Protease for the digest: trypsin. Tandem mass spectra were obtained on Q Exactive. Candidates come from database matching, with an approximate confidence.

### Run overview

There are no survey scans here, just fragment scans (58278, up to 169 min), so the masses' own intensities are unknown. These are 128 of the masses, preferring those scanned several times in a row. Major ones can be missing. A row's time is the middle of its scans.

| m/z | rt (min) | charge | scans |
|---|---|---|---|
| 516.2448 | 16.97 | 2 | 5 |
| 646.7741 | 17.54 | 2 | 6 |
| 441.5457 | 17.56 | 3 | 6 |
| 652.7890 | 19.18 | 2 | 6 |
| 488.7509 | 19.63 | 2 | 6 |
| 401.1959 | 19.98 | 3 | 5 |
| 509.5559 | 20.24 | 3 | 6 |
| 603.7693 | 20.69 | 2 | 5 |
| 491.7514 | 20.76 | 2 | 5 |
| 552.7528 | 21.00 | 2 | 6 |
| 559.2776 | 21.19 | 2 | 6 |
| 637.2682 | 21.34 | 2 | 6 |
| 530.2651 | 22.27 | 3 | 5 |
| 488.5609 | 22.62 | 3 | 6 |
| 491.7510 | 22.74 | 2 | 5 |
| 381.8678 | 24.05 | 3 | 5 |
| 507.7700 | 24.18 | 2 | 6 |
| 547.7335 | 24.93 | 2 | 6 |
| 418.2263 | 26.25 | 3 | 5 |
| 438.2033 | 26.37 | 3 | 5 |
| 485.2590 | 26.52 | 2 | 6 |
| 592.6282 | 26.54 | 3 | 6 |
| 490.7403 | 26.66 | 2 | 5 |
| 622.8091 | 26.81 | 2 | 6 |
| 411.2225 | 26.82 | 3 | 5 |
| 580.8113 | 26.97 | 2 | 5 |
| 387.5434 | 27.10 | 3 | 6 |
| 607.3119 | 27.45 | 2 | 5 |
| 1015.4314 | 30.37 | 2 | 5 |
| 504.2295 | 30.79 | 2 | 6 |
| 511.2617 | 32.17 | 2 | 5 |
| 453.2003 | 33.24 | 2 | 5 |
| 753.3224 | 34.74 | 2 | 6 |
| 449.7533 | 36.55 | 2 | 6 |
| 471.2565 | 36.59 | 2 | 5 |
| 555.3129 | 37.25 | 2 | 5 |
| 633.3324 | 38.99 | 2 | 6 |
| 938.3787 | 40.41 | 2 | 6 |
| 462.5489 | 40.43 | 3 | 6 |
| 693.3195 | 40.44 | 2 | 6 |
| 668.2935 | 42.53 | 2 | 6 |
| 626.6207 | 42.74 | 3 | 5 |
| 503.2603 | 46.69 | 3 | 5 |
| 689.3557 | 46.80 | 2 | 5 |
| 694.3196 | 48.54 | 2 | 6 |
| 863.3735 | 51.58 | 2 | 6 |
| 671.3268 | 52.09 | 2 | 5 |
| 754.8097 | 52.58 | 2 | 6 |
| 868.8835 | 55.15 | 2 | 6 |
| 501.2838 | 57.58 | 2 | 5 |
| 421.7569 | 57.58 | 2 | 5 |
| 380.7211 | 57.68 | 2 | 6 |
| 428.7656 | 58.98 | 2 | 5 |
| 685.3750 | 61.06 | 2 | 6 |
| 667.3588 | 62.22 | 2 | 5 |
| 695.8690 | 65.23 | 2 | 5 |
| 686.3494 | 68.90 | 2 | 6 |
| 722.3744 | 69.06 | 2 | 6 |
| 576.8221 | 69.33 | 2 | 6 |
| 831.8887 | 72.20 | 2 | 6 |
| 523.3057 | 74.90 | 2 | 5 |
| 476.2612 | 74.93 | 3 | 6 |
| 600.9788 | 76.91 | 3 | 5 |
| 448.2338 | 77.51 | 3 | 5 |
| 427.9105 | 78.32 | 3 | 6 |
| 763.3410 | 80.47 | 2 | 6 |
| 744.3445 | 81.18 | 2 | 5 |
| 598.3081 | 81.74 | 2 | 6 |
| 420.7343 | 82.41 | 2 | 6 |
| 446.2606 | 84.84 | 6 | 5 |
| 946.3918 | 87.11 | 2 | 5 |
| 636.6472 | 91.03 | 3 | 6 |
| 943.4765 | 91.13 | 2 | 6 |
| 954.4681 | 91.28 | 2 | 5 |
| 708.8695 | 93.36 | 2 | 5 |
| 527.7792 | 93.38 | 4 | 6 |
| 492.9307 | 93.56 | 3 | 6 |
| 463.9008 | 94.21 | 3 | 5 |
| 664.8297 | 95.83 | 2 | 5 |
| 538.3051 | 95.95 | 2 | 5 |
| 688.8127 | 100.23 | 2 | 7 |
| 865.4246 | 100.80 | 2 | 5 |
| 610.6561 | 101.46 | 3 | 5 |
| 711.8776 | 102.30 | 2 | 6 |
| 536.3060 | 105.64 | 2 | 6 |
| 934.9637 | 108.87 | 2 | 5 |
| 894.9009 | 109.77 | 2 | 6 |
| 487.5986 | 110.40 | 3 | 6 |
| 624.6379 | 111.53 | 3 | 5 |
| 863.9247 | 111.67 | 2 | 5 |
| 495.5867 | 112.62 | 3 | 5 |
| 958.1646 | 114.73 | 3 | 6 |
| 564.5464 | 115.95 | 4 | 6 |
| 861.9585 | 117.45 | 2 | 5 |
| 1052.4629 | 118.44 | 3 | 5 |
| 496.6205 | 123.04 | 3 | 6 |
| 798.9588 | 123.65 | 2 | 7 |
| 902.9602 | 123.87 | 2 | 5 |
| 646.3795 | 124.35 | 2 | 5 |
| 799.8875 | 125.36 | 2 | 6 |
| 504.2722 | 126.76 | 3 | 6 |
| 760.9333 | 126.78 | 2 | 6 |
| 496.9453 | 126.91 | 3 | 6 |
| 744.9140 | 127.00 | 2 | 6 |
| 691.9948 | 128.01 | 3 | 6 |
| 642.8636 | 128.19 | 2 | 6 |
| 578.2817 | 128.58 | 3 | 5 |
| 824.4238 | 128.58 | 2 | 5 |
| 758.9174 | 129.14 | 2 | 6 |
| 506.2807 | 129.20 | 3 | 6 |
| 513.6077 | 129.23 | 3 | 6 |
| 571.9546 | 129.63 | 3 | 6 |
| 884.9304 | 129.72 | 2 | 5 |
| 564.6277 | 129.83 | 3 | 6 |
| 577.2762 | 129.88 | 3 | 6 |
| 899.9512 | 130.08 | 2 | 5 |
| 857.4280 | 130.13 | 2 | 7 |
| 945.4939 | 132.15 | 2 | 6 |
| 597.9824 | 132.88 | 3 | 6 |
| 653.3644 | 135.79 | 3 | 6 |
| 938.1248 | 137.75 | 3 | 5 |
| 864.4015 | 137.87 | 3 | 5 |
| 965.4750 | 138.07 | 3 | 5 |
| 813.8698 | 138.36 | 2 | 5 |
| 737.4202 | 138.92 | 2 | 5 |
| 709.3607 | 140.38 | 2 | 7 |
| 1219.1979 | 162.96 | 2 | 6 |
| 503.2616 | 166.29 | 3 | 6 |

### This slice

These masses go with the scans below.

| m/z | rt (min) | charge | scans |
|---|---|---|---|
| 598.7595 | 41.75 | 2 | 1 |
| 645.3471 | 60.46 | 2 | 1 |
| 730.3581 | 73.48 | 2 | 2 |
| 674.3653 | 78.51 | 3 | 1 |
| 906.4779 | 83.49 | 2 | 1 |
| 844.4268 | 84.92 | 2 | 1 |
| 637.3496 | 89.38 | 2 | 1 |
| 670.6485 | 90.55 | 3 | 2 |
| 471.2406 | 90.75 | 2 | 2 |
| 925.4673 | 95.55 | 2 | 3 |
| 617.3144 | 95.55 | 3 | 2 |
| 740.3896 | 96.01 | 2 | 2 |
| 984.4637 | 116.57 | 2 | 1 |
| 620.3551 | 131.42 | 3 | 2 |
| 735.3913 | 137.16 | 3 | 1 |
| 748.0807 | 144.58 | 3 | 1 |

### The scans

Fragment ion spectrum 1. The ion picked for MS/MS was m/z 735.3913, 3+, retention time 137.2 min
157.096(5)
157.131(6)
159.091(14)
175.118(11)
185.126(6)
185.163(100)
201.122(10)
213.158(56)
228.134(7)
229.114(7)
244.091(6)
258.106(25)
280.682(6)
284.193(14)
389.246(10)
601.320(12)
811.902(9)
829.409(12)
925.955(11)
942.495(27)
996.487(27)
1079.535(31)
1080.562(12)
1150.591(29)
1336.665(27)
Likeliest peptide: VIAADIDAVWAHLNNPDTLR
Certainty: probable
Runners-up: n/a
Ion assignments:
m/z 157.131: internal-IA-CO
m/z 159.091: imm. W
m/z 175.118: y1+
m/z 185.126: internal-IA
m/z 185.163: a2+
m/z 213.158: b2+
m/z 228.134: internal-LN
m/z 258.106: internal-AAD
m/z 284.193: b3+
m/z 389.246: y3+
m/z 601.320: y5+
m/z 829.409: y7+
m/z 942.495: y8+
m/z 996.487: y18++
m/z 1079.535: y9+
m/z 1150.591: y10+
m/z 1336.665: y11+

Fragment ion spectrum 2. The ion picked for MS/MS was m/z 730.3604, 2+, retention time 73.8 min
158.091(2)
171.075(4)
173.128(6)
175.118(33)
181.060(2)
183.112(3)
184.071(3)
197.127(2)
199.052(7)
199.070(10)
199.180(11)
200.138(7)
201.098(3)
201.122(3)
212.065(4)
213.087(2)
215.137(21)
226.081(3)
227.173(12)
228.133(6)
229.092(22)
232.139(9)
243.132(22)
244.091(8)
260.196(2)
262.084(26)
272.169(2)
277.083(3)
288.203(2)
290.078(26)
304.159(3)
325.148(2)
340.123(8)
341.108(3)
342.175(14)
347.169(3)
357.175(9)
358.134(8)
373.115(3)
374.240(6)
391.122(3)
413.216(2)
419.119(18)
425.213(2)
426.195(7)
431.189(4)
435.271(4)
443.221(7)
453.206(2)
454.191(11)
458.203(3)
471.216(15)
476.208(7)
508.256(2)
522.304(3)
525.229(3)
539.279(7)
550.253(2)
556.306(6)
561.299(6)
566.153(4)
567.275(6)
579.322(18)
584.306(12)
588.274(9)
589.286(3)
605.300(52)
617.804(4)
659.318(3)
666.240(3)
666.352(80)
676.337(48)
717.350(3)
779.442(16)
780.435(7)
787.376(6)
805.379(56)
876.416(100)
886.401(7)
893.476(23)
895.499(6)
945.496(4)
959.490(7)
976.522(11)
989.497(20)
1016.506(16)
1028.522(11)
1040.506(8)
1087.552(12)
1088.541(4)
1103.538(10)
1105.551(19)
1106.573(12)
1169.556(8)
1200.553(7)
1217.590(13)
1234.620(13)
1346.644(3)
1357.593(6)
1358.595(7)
Likeliest peptide: IENNLAEAPGFER
Certainty: secure
Runners-up: n/a
Ion assignments:
m/z 158.091: y1-NH3+
m/z 175.118: y1+
m/z 200.138: internal-NL-CO
m/z 201.098: internal-NN-CO
m/z 215.137: a2+
m/z 226.081: internal-EN-H2O
m/z 228.133: internal-NL
m/z 229.092: internal-NN
m/z 243.132: b2+
m/z 244.091: internal-EN
m/z 304.159: y2+
m/z 340.123: internal-ENN-H2O
m/z 342.175: internal-NNL
m/z 357.175: b3+
m/z 358.134: internal-ENN
m/z 431.189: internal-PGFE
m/z 443.221: a4+
m/z 453.206: b4-H2O+
m/z 454.191: b4-NH3+
m/z 471.216: b4+
m/z 556.306: a5+
m/z 567.275: b5-NH3+
m/z 584.306: b5+
m/z 588.274: y5-NH3+
m/z 605.300: y5+
m/z 659.318: y6-NH3+
m/z 676.337: y6+
m/z 787.376: y7-H2O+
m/z 805.379: y7+
m/z 876.416: y8+
m/z 989.497: y9+
m/z 1103.538: y10+
m/z 1200.553: y11-NH3+
m/z 1217.590: y11+

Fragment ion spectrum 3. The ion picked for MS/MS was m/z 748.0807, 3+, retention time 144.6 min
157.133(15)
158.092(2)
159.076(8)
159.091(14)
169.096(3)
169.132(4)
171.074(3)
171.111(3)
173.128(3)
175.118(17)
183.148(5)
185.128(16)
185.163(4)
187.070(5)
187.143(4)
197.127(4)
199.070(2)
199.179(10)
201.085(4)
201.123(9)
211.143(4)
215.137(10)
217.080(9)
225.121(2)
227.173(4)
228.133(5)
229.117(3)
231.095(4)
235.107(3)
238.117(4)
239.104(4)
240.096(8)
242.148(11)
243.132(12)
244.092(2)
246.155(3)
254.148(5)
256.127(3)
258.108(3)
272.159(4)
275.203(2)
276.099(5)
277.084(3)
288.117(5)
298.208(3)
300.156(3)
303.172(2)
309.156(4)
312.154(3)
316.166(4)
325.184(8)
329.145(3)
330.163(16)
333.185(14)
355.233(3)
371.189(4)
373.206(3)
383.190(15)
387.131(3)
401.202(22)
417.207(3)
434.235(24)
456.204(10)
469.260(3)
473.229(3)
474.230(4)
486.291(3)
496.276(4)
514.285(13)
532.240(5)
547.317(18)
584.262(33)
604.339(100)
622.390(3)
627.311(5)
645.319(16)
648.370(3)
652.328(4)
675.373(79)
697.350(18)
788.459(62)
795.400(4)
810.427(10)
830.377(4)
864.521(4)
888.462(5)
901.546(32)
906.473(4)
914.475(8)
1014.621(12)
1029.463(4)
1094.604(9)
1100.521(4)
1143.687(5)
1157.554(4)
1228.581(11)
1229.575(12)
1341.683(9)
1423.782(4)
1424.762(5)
Likeliest peptide: LASEIMPASAEQLLLAGITSAR
Certainty: probable
Runners-up: n/a
Ion assignments:
m/z 157.133: a2+
m/z 158.092: y1-NH3+
m/z 159.076: internal-AS
m/z 169.096: internal-PA
m/z 171.111: internal-GI
m/z 175.118: y1+
m/z 185.128: b2+
m/z 187.143: internal-IT-CO
m/z 197.127: internal-IT-H2O
m/z 199.070: internal-SE-H2O
m/z 199.179: internal-LL-CO
m/z 201.085: internal-AE
m/z 215.137: internal-IT
m/z 217.080: internal-SE
m/z 225.121: internal-EI-H2O
m/z 227.173: internal-LL
m/z 238.117: internal-PAS-H2O
m/z 240.096: internal-EQ-H2O
m/z 242.148: internal-QL
m/z 243.132: internal-EI
m/z 246.155: y2+
m/z 254.148: b3-H2O+
m/z 256.127: internal-PAS
m/z 258.108: internal-EQ
m/z 272.159: b3+
m/z 288.117: internal-ASE
m/z 298.208: internal-LLA
m/z 312.154: internal-SEI-H2O
m/z 329.145: internal-AEQ
m/z 330.163: internal-SEI
m/z 333.185: y3+
m/z 355.233: internal-QLL
m/z 371.189: internal-EQL
m/z 373.206: a4+
m/z 383.190: b4-H2O+
m/z 401.202: b4+
m/z 417.207: y4-NH3+
m/z 434.235: y4+
m/z 456.204: internal-PASAE
m/z 486.291: a5+
m/z 496.276: b5-H2O+
m/z 514.285: b5+
m/z 547.317: y5+
m/z 584.262: internal-PASAEQ
m/z 604.339: y6+
m/z 627.311: b6-H2O+
m/z 645.319: b6+
m/z 675.373: y7+
m/z 788.459: y8+
m/z 795.400: b8-H2O+
m/z 901.546: y9+
m/z 1014.621: y10+
m/z 1100.521: b11+
m/z 1228.581: b12+
m/z 1229.575: b12+ isotope

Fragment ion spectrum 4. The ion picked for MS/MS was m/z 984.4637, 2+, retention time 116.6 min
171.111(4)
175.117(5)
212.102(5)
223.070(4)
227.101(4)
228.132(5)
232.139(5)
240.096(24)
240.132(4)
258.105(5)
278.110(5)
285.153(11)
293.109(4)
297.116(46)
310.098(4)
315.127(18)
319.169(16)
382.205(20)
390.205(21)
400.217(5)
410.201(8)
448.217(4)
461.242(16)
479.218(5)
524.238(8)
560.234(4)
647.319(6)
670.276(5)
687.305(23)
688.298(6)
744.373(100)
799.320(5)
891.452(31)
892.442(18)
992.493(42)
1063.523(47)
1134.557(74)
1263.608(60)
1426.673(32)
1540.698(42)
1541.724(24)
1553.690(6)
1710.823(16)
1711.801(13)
Likeliest peptide: EQGLNYEAATFPWAASGR
Certainty: secure
Runners-up: n/a
Ion assignments:
m/z 171.111: internal-GL
m/z 175.117: y1+
m/z 228.132: internal-LN
m/z 232.139: y2+
m/z 240.096: b2-H2O+
m/z 258.105: b2+
m/z 278.110: internal-NY
m/z 285.153: internal-GLN
m/z 293.109: internal-YE
m/z 297.116: b3-H2O+
m/z 315.127: b3+
m/z 319.169: y3+
m/z 390.205: y4+
m/z 410.201: b4-H2O+
m/z 448.217: internal-GLNY
m/z 461.242: y5+
m/z 524.238: b5-H2O+
m/z 647.319: y6+
m/z 687.305: b6-H2O+
m/z 744.373: y7+
m/z 992.493: y9+
m/z 1063.523: y10+
m/z 1134.557: y11+
m/z 1263.608: y12+
m/z 1426.673: y13+
m/z 1540.698: y14+
m/z 1710.823: y16+

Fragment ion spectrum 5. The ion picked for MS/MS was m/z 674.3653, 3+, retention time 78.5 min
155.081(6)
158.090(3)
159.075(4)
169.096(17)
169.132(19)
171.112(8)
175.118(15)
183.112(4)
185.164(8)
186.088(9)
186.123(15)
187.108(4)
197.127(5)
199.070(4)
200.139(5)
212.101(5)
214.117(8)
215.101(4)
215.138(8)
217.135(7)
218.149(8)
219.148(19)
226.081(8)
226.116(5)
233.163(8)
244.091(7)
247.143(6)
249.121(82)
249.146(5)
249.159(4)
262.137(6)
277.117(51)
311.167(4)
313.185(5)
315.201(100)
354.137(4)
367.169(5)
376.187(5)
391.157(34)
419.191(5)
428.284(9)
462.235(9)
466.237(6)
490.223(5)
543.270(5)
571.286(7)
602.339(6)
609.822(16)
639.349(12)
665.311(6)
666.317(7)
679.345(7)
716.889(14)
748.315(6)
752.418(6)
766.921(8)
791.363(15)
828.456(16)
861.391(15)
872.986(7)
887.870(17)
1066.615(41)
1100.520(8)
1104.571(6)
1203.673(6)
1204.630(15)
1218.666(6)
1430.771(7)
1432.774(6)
Likeliest peptide: FENVVTQHPTAQQIIPAK
Certainty: secure
Runners-up: n/a
Ion assignments:
m/z 169.096: internal-PA
m/z 186.123: internal-NV-CO
m/z 200.139: y2-H2O+
m/z 214.117: internal-NV
m/z 218.149: y2+
m/z 226.081: internal-EN-H2O
m/z 244.091: internal-EN
m/z 249.121: a2+
m/z 277.117: b2+
m/z 313.185: internal-NVV
m/z 315.201: y3+
m/z 367.169: internal-TQH
m/z 391.157: b3+
m/z 428.284: y4+
m/z 466.237: internal-VTQH
m/z 490.223: b4+
m/z 571.286: b5-H2O+
m/z 602.339: y11++
m/z 716.889: y13++
m/z 872.986: y16++
m/z 1066.615: y10+
m/z 1203.673: y11+
m/z 1432.774: y13+

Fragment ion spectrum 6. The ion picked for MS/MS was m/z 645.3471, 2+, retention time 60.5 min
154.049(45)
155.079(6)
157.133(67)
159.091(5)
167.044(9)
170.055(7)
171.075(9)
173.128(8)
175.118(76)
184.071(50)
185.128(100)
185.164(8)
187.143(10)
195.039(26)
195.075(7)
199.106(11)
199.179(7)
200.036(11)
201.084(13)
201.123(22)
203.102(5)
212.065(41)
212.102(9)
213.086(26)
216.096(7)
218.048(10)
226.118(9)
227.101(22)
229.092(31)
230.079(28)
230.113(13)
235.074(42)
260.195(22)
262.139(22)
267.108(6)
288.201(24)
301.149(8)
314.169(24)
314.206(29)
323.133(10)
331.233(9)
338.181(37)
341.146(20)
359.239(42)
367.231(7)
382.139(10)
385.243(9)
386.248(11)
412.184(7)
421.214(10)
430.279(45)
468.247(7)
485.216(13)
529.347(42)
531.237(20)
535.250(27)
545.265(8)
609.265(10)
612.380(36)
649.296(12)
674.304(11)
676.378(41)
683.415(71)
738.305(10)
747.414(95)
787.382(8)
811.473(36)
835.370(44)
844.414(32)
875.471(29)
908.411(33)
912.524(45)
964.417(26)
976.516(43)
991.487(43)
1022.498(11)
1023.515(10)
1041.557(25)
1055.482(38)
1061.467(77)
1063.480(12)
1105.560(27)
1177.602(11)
Likeliest peptide: LAETQAM[+15.9949]VAALR
Certainty: secure
Runners-up: n/a
Ion assignments:
m/z 157.133: a2+
m/z 175.118: y1+
m/z 185.128: b2+
m/z 288.201: y2+
m/z 301.149: internal-TQA
m/z 314.169: b3+
m/z 359.239: y3+
m/z 430.279: y4+
m/z 529.347: y5+
m/z 612.380: y6-CH4SO+
m/z 676.378: y6+
m/z 683.415: y7-CH4SO+
m/z 747.414: y7+
m/z 811.473: y8-CH4SO+
m/z 875.471: y8+
m/z 912.524: y9-CH4SO+
m/z 976.516: y9+
m/z 1041.557: y10-CH4SO+
m/z 1105.560: y10+

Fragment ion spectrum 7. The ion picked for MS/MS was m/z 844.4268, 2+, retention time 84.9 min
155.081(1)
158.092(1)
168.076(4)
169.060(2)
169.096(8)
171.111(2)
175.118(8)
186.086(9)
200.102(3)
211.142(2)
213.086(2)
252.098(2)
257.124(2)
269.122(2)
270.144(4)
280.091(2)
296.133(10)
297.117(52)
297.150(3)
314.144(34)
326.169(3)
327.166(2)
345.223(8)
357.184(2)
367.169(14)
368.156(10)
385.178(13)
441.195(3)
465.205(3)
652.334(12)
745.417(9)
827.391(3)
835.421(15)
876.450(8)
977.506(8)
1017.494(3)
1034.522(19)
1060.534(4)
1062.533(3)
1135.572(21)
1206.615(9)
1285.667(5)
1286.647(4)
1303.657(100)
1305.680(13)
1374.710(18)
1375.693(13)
Likeliest peptide: QGQAPATGTMGTLEGLR
Certainty: secure
Runners-up: n/a
Ion assignments:
m/z 158.092: a2+
m/z 168.076: b2-H2O+
m/z 169.060: b2-NH3+
m/z 169.096: internal-AP
m/z 171.111: internal-GL
m/z 175.118: y1+
m/z 186.086: b2+
m/z 200.102: internal-QA
m/z 257.124: internal-GQA
m/z 270.144: internal-PAT
m/z 296.133: b3-H2O+
m/z 297.117: b3-NH3+
m/z 314.144: b3+
m/z 327.166: internal-PATG
m/z 345.223: y3+
m/z 357.184: a4+
m/z 367.169: b4-H2O+
m/z 368.156: b4-NH3+
m/z 385.178: b4+
m/z 465.205: b5-NH3+
m/z 652.334: y13++
m/z 745.417: y7+
m/z 835.421: prec-H2O++
m/z 876.450: y8+
m/z 977.506: y9+
m/z 1017.494: y10-NH3+
m/z 1034.522: y10+
m/z 1135.572: y11+
m/z 1206.615: y12+
m/z 1286.647: y13-NH3+
m/z 1303.657: y13+
m/z 1374.710: y14+

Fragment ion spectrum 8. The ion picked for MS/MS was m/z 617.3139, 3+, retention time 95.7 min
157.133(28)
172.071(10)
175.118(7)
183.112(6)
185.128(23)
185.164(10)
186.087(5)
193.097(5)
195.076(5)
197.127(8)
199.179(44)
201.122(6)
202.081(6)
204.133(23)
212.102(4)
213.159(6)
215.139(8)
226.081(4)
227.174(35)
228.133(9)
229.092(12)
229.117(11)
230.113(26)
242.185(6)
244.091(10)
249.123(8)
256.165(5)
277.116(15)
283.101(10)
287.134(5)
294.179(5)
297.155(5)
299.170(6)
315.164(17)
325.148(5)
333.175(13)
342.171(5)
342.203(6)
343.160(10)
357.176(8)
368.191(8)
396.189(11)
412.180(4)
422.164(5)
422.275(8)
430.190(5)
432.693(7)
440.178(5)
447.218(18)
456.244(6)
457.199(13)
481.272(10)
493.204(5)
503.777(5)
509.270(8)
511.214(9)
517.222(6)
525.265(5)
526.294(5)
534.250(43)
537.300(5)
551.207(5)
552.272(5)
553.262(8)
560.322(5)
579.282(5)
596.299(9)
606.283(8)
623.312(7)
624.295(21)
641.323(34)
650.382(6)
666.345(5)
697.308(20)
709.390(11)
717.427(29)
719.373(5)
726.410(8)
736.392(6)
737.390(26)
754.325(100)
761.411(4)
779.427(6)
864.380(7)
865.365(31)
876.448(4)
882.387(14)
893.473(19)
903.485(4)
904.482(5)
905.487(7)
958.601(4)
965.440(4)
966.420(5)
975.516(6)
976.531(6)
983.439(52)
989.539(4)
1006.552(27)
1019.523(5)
Likeliest peptide: LANGGIDLITQGYSNEGK
Certainty: secure
Runners-up: n/a
Ion assignments:
m/z 157.133: a2+
m/z 172.071: internal-NG
m/z 185.128: b2+
m/z 186.087: internal-AN
m/z 197.127: internal-IT-H2O
m/z 199.179: internal-LI-CO
m/z 201.122: internal-ID-CO
m/z 202.081: internal-SN
m/z 204.133: y2+
m/z 212.102: internal-TQ-H2O
m/z 215.139: internal-IT
m/z 226.081: internal-NE-H2O
m/z 227.174: internal-LI
m/z 228.133: internal-GGI
m/z 229.092: internal-NGG
m/z 229.117: internal-ID
m/z 230.113: internal-TQ
m/z 244.091: internal-NE
m/z 287.134: internal-TQG
m/z 299.170: b3+
m/z 315.164: y3-H2O+
m/z 333.175: y3+
m/z 342.203: internal-IDL
m/z 343.160: internal-GGID
m/z 396.189: b5-NH3+
m/z 422.164: internal-GYSN
m/z 430.190: y4-NH3+
m/z 432.693: y8-H2O++
m/z 447.218: y4+
m/z 509.270: b6-NH3+
m/z 517.222: y5-NH3+
m/z 526.294: b6+
m/z 534.250: y5+
m/z 596.299: y11-H2O++
m/z 623.312: b7-H2O+
m/z 624.295: b7-NH3+
m/z 641.323: b7+
m/z 697.308: y6+
m/z 736.392: b8-H2O+
m/z 864.380: y8-H2O+
m/z 865.365: y8-NH3+
m/z 882.387: y8+
m/z 966.420: y9-NH3+
m/z 983.439: y9+

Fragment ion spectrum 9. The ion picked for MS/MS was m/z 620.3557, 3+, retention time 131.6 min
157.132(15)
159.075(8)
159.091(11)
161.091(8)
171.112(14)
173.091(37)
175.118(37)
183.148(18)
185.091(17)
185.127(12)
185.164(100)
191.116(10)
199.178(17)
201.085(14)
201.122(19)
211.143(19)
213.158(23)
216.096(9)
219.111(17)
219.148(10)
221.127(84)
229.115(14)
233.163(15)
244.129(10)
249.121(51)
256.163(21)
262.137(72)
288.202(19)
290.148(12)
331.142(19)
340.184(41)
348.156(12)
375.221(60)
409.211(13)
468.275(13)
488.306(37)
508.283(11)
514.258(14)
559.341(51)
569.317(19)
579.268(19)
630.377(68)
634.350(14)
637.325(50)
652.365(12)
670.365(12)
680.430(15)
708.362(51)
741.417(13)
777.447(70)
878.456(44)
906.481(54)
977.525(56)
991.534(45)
Likeliest peptide: VIKPLETTAEFAALIDK
Certainty: secure
Runners-up: n/a
Ion assignments:
m/z 157.132: internal-AL-CO
m/z 173.091: internal-TA
m/z 185.127: internal-AL
m/z 185.164: a2+
m/z 191.116: internal-FA-CO
m/z 201.085: internal-AE
m/z 201.122: internal-ID-CO
m/z 211.143: b4-NH3++
m/z 213.158: b2+
m/z 219.111: internal-FA
m/z 229.115: internal-ID
m/z 244.129: y2-H2O+
m/z 256.163: internal-AAL
m/z 262.137: y2+
m/z 290.148: internal-FAA
m/z 340.184: internal-PLE
m/z 348.156: internal-AEF
m/z 375.221: y3+
m/z 468.275: b9-H2O++
m/z 488.306: y4+
m/z 559.341: y5+
m/z 630.377: y6+
m/z 680.430: b6+
m/z 777.447: y7+
m/z 906.481: y8+
m/z 977.525: y9+

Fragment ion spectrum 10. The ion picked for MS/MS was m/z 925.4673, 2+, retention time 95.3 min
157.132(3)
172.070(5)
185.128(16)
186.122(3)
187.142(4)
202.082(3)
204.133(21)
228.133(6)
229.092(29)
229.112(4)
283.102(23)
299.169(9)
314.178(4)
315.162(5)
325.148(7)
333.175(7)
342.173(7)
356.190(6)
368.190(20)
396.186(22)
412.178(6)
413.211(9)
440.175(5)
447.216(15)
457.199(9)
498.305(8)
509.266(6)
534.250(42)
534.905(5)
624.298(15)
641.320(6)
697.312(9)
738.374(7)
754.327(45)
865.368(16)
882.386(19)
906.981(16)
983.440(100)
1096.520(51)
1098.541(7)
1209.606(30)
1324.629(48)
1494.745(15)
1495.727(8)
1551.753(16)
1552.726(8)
The same neutral mass as scan 8, in a different charge state and at about the same time. Recurring here: scan 8's b7+, y2+, y3+, y4+, y5+, y6+, y8+ and y9+.
Likeliest peptide: LANGGIDLITQGYSNEGK
Certainty: secure
Runners-up: n/a
Ion assignments:
m/z 157.132: a2+
m/z 172.070: internal-NG
m/z 185.128: b2+
m/z 186.122: y2-H2O+
m/z 202.082: internal-SN
m/z 204.133: y2+
m/z 228.133: internal-GGI
m/z 229.092: internal-NGG
m/z 299.169: b3+
m/z 315.162: y3-H2O+
m/z 333.175: y3+
m/z 342.173: internal-NGGI
m/z 356.190: b4+
m/z 396.186: b5-NH3+
m/z 413.211: b5+
m/z 447.216: y4+
m/z 509.266: b6-NH3+
m/z 534.250: y5+
m/z 624.298: b7-NH3+
m/z 641.320: b7+
m/z 697.312: y6+
m/z 754.327: y7+
m/z 865.368: y8-NH3+
m/z 882.386: y8+
m/z 983.440: y9+
m/z 1096.520: y10+
m/z 1209.606: y11+
m/z 1324.629: y12+
m/z 1494.745: y14+
m/z 1551.753: y15+

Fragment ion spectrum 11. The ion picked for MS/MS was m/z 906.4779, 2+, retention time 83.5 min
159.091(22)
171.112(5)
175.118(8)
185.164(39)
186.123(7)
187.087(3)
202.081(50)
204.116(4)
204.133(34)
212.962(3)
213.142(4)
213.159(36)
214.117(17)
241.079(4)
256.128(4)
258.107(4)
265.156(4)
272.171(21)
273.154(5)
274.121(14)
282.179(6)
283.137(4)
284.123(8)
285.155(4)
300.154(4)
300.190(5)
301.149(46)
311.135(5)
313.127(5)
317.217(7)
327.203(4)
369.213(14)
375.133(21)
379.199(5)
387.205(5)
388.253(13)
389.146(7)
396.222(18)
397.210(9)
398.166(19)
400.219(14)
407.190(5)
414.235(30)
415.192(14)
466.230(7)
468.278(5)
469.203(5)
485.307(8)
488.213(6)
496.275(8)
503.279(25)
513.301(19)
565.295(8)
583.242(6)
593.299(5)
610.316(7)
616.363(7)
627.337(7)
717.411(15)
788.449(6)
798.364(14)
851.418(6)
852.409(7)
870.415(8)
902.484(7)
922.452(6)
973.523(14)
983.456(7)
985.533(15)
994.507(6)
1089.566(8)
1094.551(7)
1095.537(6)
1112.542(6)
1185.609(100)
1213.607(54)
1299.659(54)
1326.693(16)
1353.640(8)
Likeliest peptide: LVSNVNPDANATIDAIGK
Certainty: secure
Runners-up: n/a
Ion assignments:
m/z 171.112: internal-IG
m/z 185.164: a2+
m/z 186.123: y2-H2O+
m/z 202.081: internal-SN
m/z 204.133: y2+
m/z 213.159: b2+
m/z 214.117: internal-NV
m/z 282.179: b3-H2O+
m/z 283.137: internal-VSN-H2O
m/z 284.123: internal-PDA
m/z 300.154: internal-IDA
m/z 300.190: b3+
m/z 301.149: internal-VSN
m/z 317.217: y3+
m/z 388.253: y4+
m/z 396.222: b4-H2O+
m/z 397.210: b4-NH3+
m/z 398.166: internal-NPDA
m/z 400.219: internal-VSNV
m/z 414.235: b4+
m/z 415.192: internal-SNVN
m/z 469.203: internal-PDANA
m/z 485.307: a5+
m/z 496.275: b5-NH3+
m/z 503.279: y5+
m/z 513.301: b5+
m/z 593.299: y12++
m/z 610.316: b6-NH3+
m/z 616.363: y6+
m/z 627.337: b6+
m/z 717.411: y7+
m/z 788.449: y8+
m/z 902.484: y9+
m/z 973.523: y10+
m/z 1095.537: b11+
m/z 1185.609: y12+
m/z 1299.659: y13+

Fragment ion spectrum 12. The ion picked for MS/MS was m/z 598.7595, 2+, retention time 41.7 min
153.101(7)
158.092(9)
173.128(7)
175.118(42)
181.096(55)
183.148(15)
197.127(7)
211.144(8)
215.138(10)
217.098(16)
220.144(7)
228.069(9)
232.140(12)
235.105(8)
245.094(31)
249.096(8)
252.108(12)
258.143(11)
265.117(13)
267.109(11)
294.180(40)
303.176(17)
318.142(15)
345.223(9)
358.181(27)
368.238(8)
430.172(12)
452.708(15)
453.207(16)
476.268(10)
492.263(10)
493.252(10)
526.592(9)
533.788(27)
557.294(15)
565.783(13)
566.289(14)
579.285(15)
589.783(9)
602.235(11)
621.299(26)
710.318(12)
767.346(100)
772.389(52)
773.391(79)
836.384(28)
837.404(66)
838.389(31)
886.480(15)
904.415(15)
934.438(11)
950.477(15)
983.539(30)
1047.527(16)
Likeliest peptide: YEHGMFEQR
Certainty: secure
Runners-up: n/a
Ion assignments:
m/z 158.092: y1-NH3+
m/z 175.118: y1+
m/z 265.117: a2+
m/z 303.176: y2+
m/z 430.172: b3+
m/z 452.708: y7++
m/z 453.207: y7++ isotope
m/z 579.285: y4+
m/z 710.318: y5+
m/z 767.346: y6+
m/z 904.415: y7+

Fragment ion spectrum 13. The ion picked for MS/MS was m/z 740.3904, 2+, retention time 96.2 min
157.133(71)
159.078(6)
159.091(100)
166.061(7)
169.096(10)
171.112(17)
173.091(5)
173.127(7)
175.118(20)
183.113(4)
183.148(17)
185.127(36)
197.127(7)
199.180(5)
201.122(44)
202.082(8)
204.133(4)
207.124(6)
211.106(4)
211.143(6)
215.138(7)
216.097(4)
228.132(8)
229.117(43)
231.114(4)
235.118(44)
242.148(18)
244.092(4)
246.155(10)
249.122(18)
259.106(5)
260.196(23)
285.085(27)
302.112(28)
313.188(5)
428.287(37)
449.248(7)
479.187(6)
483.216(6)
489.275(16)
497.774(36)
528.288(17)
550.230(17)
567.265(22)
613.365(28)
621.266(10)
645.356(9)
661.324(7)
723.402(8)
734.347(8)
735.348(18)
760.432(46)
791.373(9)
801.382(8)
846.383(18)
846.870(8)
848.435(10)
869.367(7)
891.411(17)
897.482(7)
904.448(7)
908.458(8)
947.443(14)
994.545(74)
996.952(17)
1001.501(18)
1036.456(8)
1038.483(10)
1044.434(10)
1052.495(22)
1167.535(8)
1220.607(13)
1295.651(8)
Likeliest peptide: AIWDPHFGQPAIK
Certainty: secure
Runners-up: n/a
Ion assignments:
m/z 157.133: a2+
m/z 159.091: imm. W
m/z 169.096: internal-PA
m/z 185.127: b2+
m/z 207.124: internal-PH-CO
m/z 235.118: internal-PH
m/z 260.196: y2+
m/z 302.112: internal-WD
m/z 428.287: y4+
m/z 449.248: y8++
m/z 497.774: y9++
m/z 567.265: internal-PHFGQ
m/z 613.365: y6+
m/z 760.432: y7+
m/z 897.482: y8+
m/z 994.545: y9+
m/z 1052.495: b9+
m/z 1295.651: y11+

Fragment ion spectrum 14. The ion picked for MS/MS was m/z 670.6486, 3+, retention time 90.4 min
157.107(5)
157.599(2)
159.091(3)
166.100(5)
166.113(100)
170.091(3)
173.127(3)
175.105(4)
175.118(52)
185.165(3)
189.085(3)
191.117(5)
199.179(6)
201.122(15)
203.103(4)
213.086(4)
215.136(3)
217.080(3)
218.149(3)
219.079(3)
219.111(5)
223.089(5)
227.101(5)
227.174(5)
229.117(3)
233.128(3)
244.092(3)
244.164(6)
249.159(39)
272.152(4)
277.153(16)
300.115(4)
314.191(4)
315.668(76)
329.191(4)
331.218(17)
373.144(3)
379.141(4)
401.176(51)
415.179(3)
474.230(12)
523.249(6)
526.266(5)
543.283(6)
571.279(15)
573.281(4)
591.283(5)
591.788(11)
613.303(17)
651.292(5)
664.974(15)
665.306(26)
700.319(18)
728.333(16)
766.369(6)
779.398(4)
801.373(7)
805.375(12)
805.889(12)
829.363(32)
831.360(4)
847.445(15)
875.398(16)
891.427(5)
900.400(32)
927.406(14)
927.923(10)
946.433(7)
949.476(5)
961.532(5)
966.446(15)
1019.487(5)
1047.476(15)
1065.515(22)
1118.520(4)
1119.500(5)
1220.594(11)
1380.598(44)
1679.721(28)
Likeliest peptide: REDGIEEAFAFDSPDRR
Certainty: secure
Runners-up: n/a
Ion assignments:
m/z 157.107: y1-H2O+
m/z 157.599: y2-NH3++
m/z 166.113: y2++
m/z 175.118: y1+
m/z 191.117: internal-AF-CO
m/z 213.086: internal-PD
m/z 219.111: internal-AF
m/z 272.152: y4++
m/z 300.115: internal-DSP
m/z 314.191: y2-NH3+
m/z 315.668: y5++
m/z 331.218: y2+
m/z 401.176: b3+
m/z 415.179: internal-EDGI
m/z 526.266: y4-NH3+
m/z 543.283: a5+
m/z 571.279: b5+
m/z 591.283: y10++
m/z 613.303: y5-NH3+
m/z 664.974: prec-NH3+++
m/z 665.306: prec-NH3+++ isotope
m/z 700.319: b6+
m/z 728.333: y6-NH3+
m/z 801.373: a7+
m/z 805.375: y14++
m/z 829.363: b7+
m/z 831.360: b15-H2O++
m/z 875.398: y7-NH3+
m/z 900.400: b8+
m/z 927.406: y16++
m/z 946.433: y8-NH3+
m/z 1047.476: b9+
m/z 1380.598: b12+
m/z 1679.721: b15+

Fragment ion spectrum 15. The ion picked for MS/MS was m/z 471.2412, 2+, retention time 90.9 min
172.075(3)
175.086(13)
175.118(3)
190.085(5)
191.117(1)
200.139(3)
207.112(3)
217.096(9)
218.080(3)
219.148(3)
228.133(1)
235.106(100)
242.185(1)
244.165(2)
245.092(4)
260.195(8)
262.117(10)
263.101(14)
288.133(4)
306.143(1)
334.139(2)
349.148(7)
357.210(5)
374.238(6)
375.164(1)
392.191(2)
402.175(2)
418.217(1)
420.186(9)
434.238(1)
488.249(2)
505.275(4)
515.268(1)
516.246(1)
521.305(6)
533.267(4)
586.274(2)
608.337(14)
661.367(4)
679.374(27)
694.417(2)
Likeliest peptide: DFASFNIK
Certainty: probable
Runners-up: n/a
Ion assignments:
m/z 200.139: internal-NI-CO
m/z 228.133: internal-NI
m/z 235.106: a2+
m/z 242.185: y2-H2O+
m/z 245.092: b2-H2O+
m/z 260.195: y2+
m/z 262.117: internal-FN
m/z 263.101: b2+
m/z 306.143: a3+
m/z 334.139: b3+
m/z 349.148: internal-SFN
m/z 357.210: y3-NH3+
m/z 374.238: y3+
m/z 420.186: internal-ASFN
m/z 521.305: y4+
m/z 608.337: y5+
m/z 661.367: y6-H2O+
m/z 679.374: y6+

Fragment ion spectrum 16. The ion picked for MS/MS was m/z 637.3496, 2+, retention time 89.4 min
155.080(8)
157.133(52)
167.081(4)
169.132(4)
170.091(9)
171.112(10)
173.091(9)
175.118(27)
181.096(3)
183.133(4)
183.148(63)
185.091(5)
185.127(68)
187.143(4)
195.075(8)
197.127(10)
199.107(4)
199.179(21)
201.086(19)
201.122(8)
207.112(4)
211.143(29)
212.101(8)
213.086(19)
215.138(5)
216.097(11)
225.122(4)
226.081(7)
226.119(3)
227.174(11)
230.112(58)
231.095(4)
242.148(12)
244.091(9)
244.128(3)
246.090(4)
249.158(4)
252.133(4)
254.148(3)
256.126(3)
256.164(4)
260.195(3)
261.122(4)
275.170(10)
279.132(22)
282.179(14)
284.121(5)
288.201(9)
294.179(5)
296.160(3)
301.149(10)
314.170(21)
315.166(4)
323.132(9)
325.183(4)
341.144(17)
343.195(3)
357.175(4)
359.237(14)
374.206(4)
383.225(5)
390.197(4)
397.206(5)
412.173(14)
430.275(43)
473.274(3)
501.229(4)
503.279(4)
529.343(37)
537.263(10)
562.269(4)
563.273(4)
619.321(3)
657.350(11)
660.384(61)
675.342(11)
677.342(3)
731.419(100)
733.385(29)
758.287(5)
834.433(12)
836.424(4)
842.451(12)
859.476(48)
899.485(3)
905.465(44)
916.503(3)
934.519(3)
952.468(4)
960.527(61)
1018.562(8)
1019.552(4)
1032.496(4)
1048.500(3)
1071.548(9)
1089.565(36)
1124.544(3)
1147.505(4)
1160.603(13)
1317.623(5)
Compared with scan 6, the neutral mass is about 15.99 Da lighter. Recurring here: scan 6's b2+, b3+, y1+, y2+, y3+, y4+ and y5+. Moved by the same mass: that scan's y6+ to 660.384, y7+ to 731.419, y8+ to 859.476, y9+ to 960.527, y10+ to 1089.565.
Likeliest peptide: LAETQAMVAALR
Certainty: secure
Runners-up: n/a
Ion assignments:
m/z 157.133: a2+
m/z 171.112: internal-VA
m/z 173.091: internal-AE-CO
m/z 175.118: y1+
m/z 185.127: b2+
m/z 201.086: internal-AE
m/z 212.101: internal-TQ-H2O
m/z 213.086: internal-ET-H2O
m/z 230.112: internal-TQ
m/z 231.095: internal-ET
m/z 242.148: internal-VAA
m/z 256.164: internal-AAL
m/z 288.201: y2+
m/z 296.160: b3-H2O+
m/z 301.149: internal-TQA
m/z 314.170: b3+
m/z 359.237: y3+
m/z 397.206: b4-H2O+
m/z 430.275: y4+
m/z 529.343: y5+
m/z 660.384: y6+
m/z 731.419: y7+
m/z 842.451: y8-NH3+
m/z 859.476: y8+
m/z 960.527: y9+
m/z 1071.548: y10-H2O+
m/z 1089.565: y10+
m/z 1160.603: y11+

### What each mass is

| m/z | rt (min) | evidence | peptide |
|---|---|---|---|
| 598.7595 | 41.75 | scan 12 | YEHGMFEQR |
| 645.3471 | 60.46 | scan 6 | LAETQAM[+15.9949]VAALR |
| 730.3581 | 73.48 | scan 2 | IENNLAEAPGFER |
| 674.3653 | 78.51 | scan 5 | FENVVTQHPTAQQIIPAK |
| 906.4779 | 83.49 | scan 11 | LVSNVNPDANATIDAIGK |
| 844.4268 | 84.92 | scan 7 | QGQAPATGTMGTLEGLR |
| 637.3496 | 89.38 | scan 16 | LAETQAMVAALR |
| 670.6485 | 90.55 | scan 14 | REDGIEEAFAFDSPDRR |
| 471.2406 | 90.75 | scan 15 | DFASFNIK |
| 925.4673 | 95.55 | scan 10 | LANGGIDLITQGYSNEGK |
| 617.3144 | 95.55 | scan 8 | LANGGIDLITQGYSNEGK |
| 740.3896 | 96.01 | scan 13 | AIWDPHFGQPAIK |
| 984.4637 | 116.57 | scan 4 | EQGLNYEAATFPWAASGR |
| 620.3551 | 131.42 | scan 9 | VIKPLETTAEFAALIDK |
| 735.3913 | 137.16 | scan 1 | VIAADIDAVWAHLNNPDTLR |
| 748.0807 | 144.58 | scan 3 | LASEIMPASAEQLLLAGITSAR |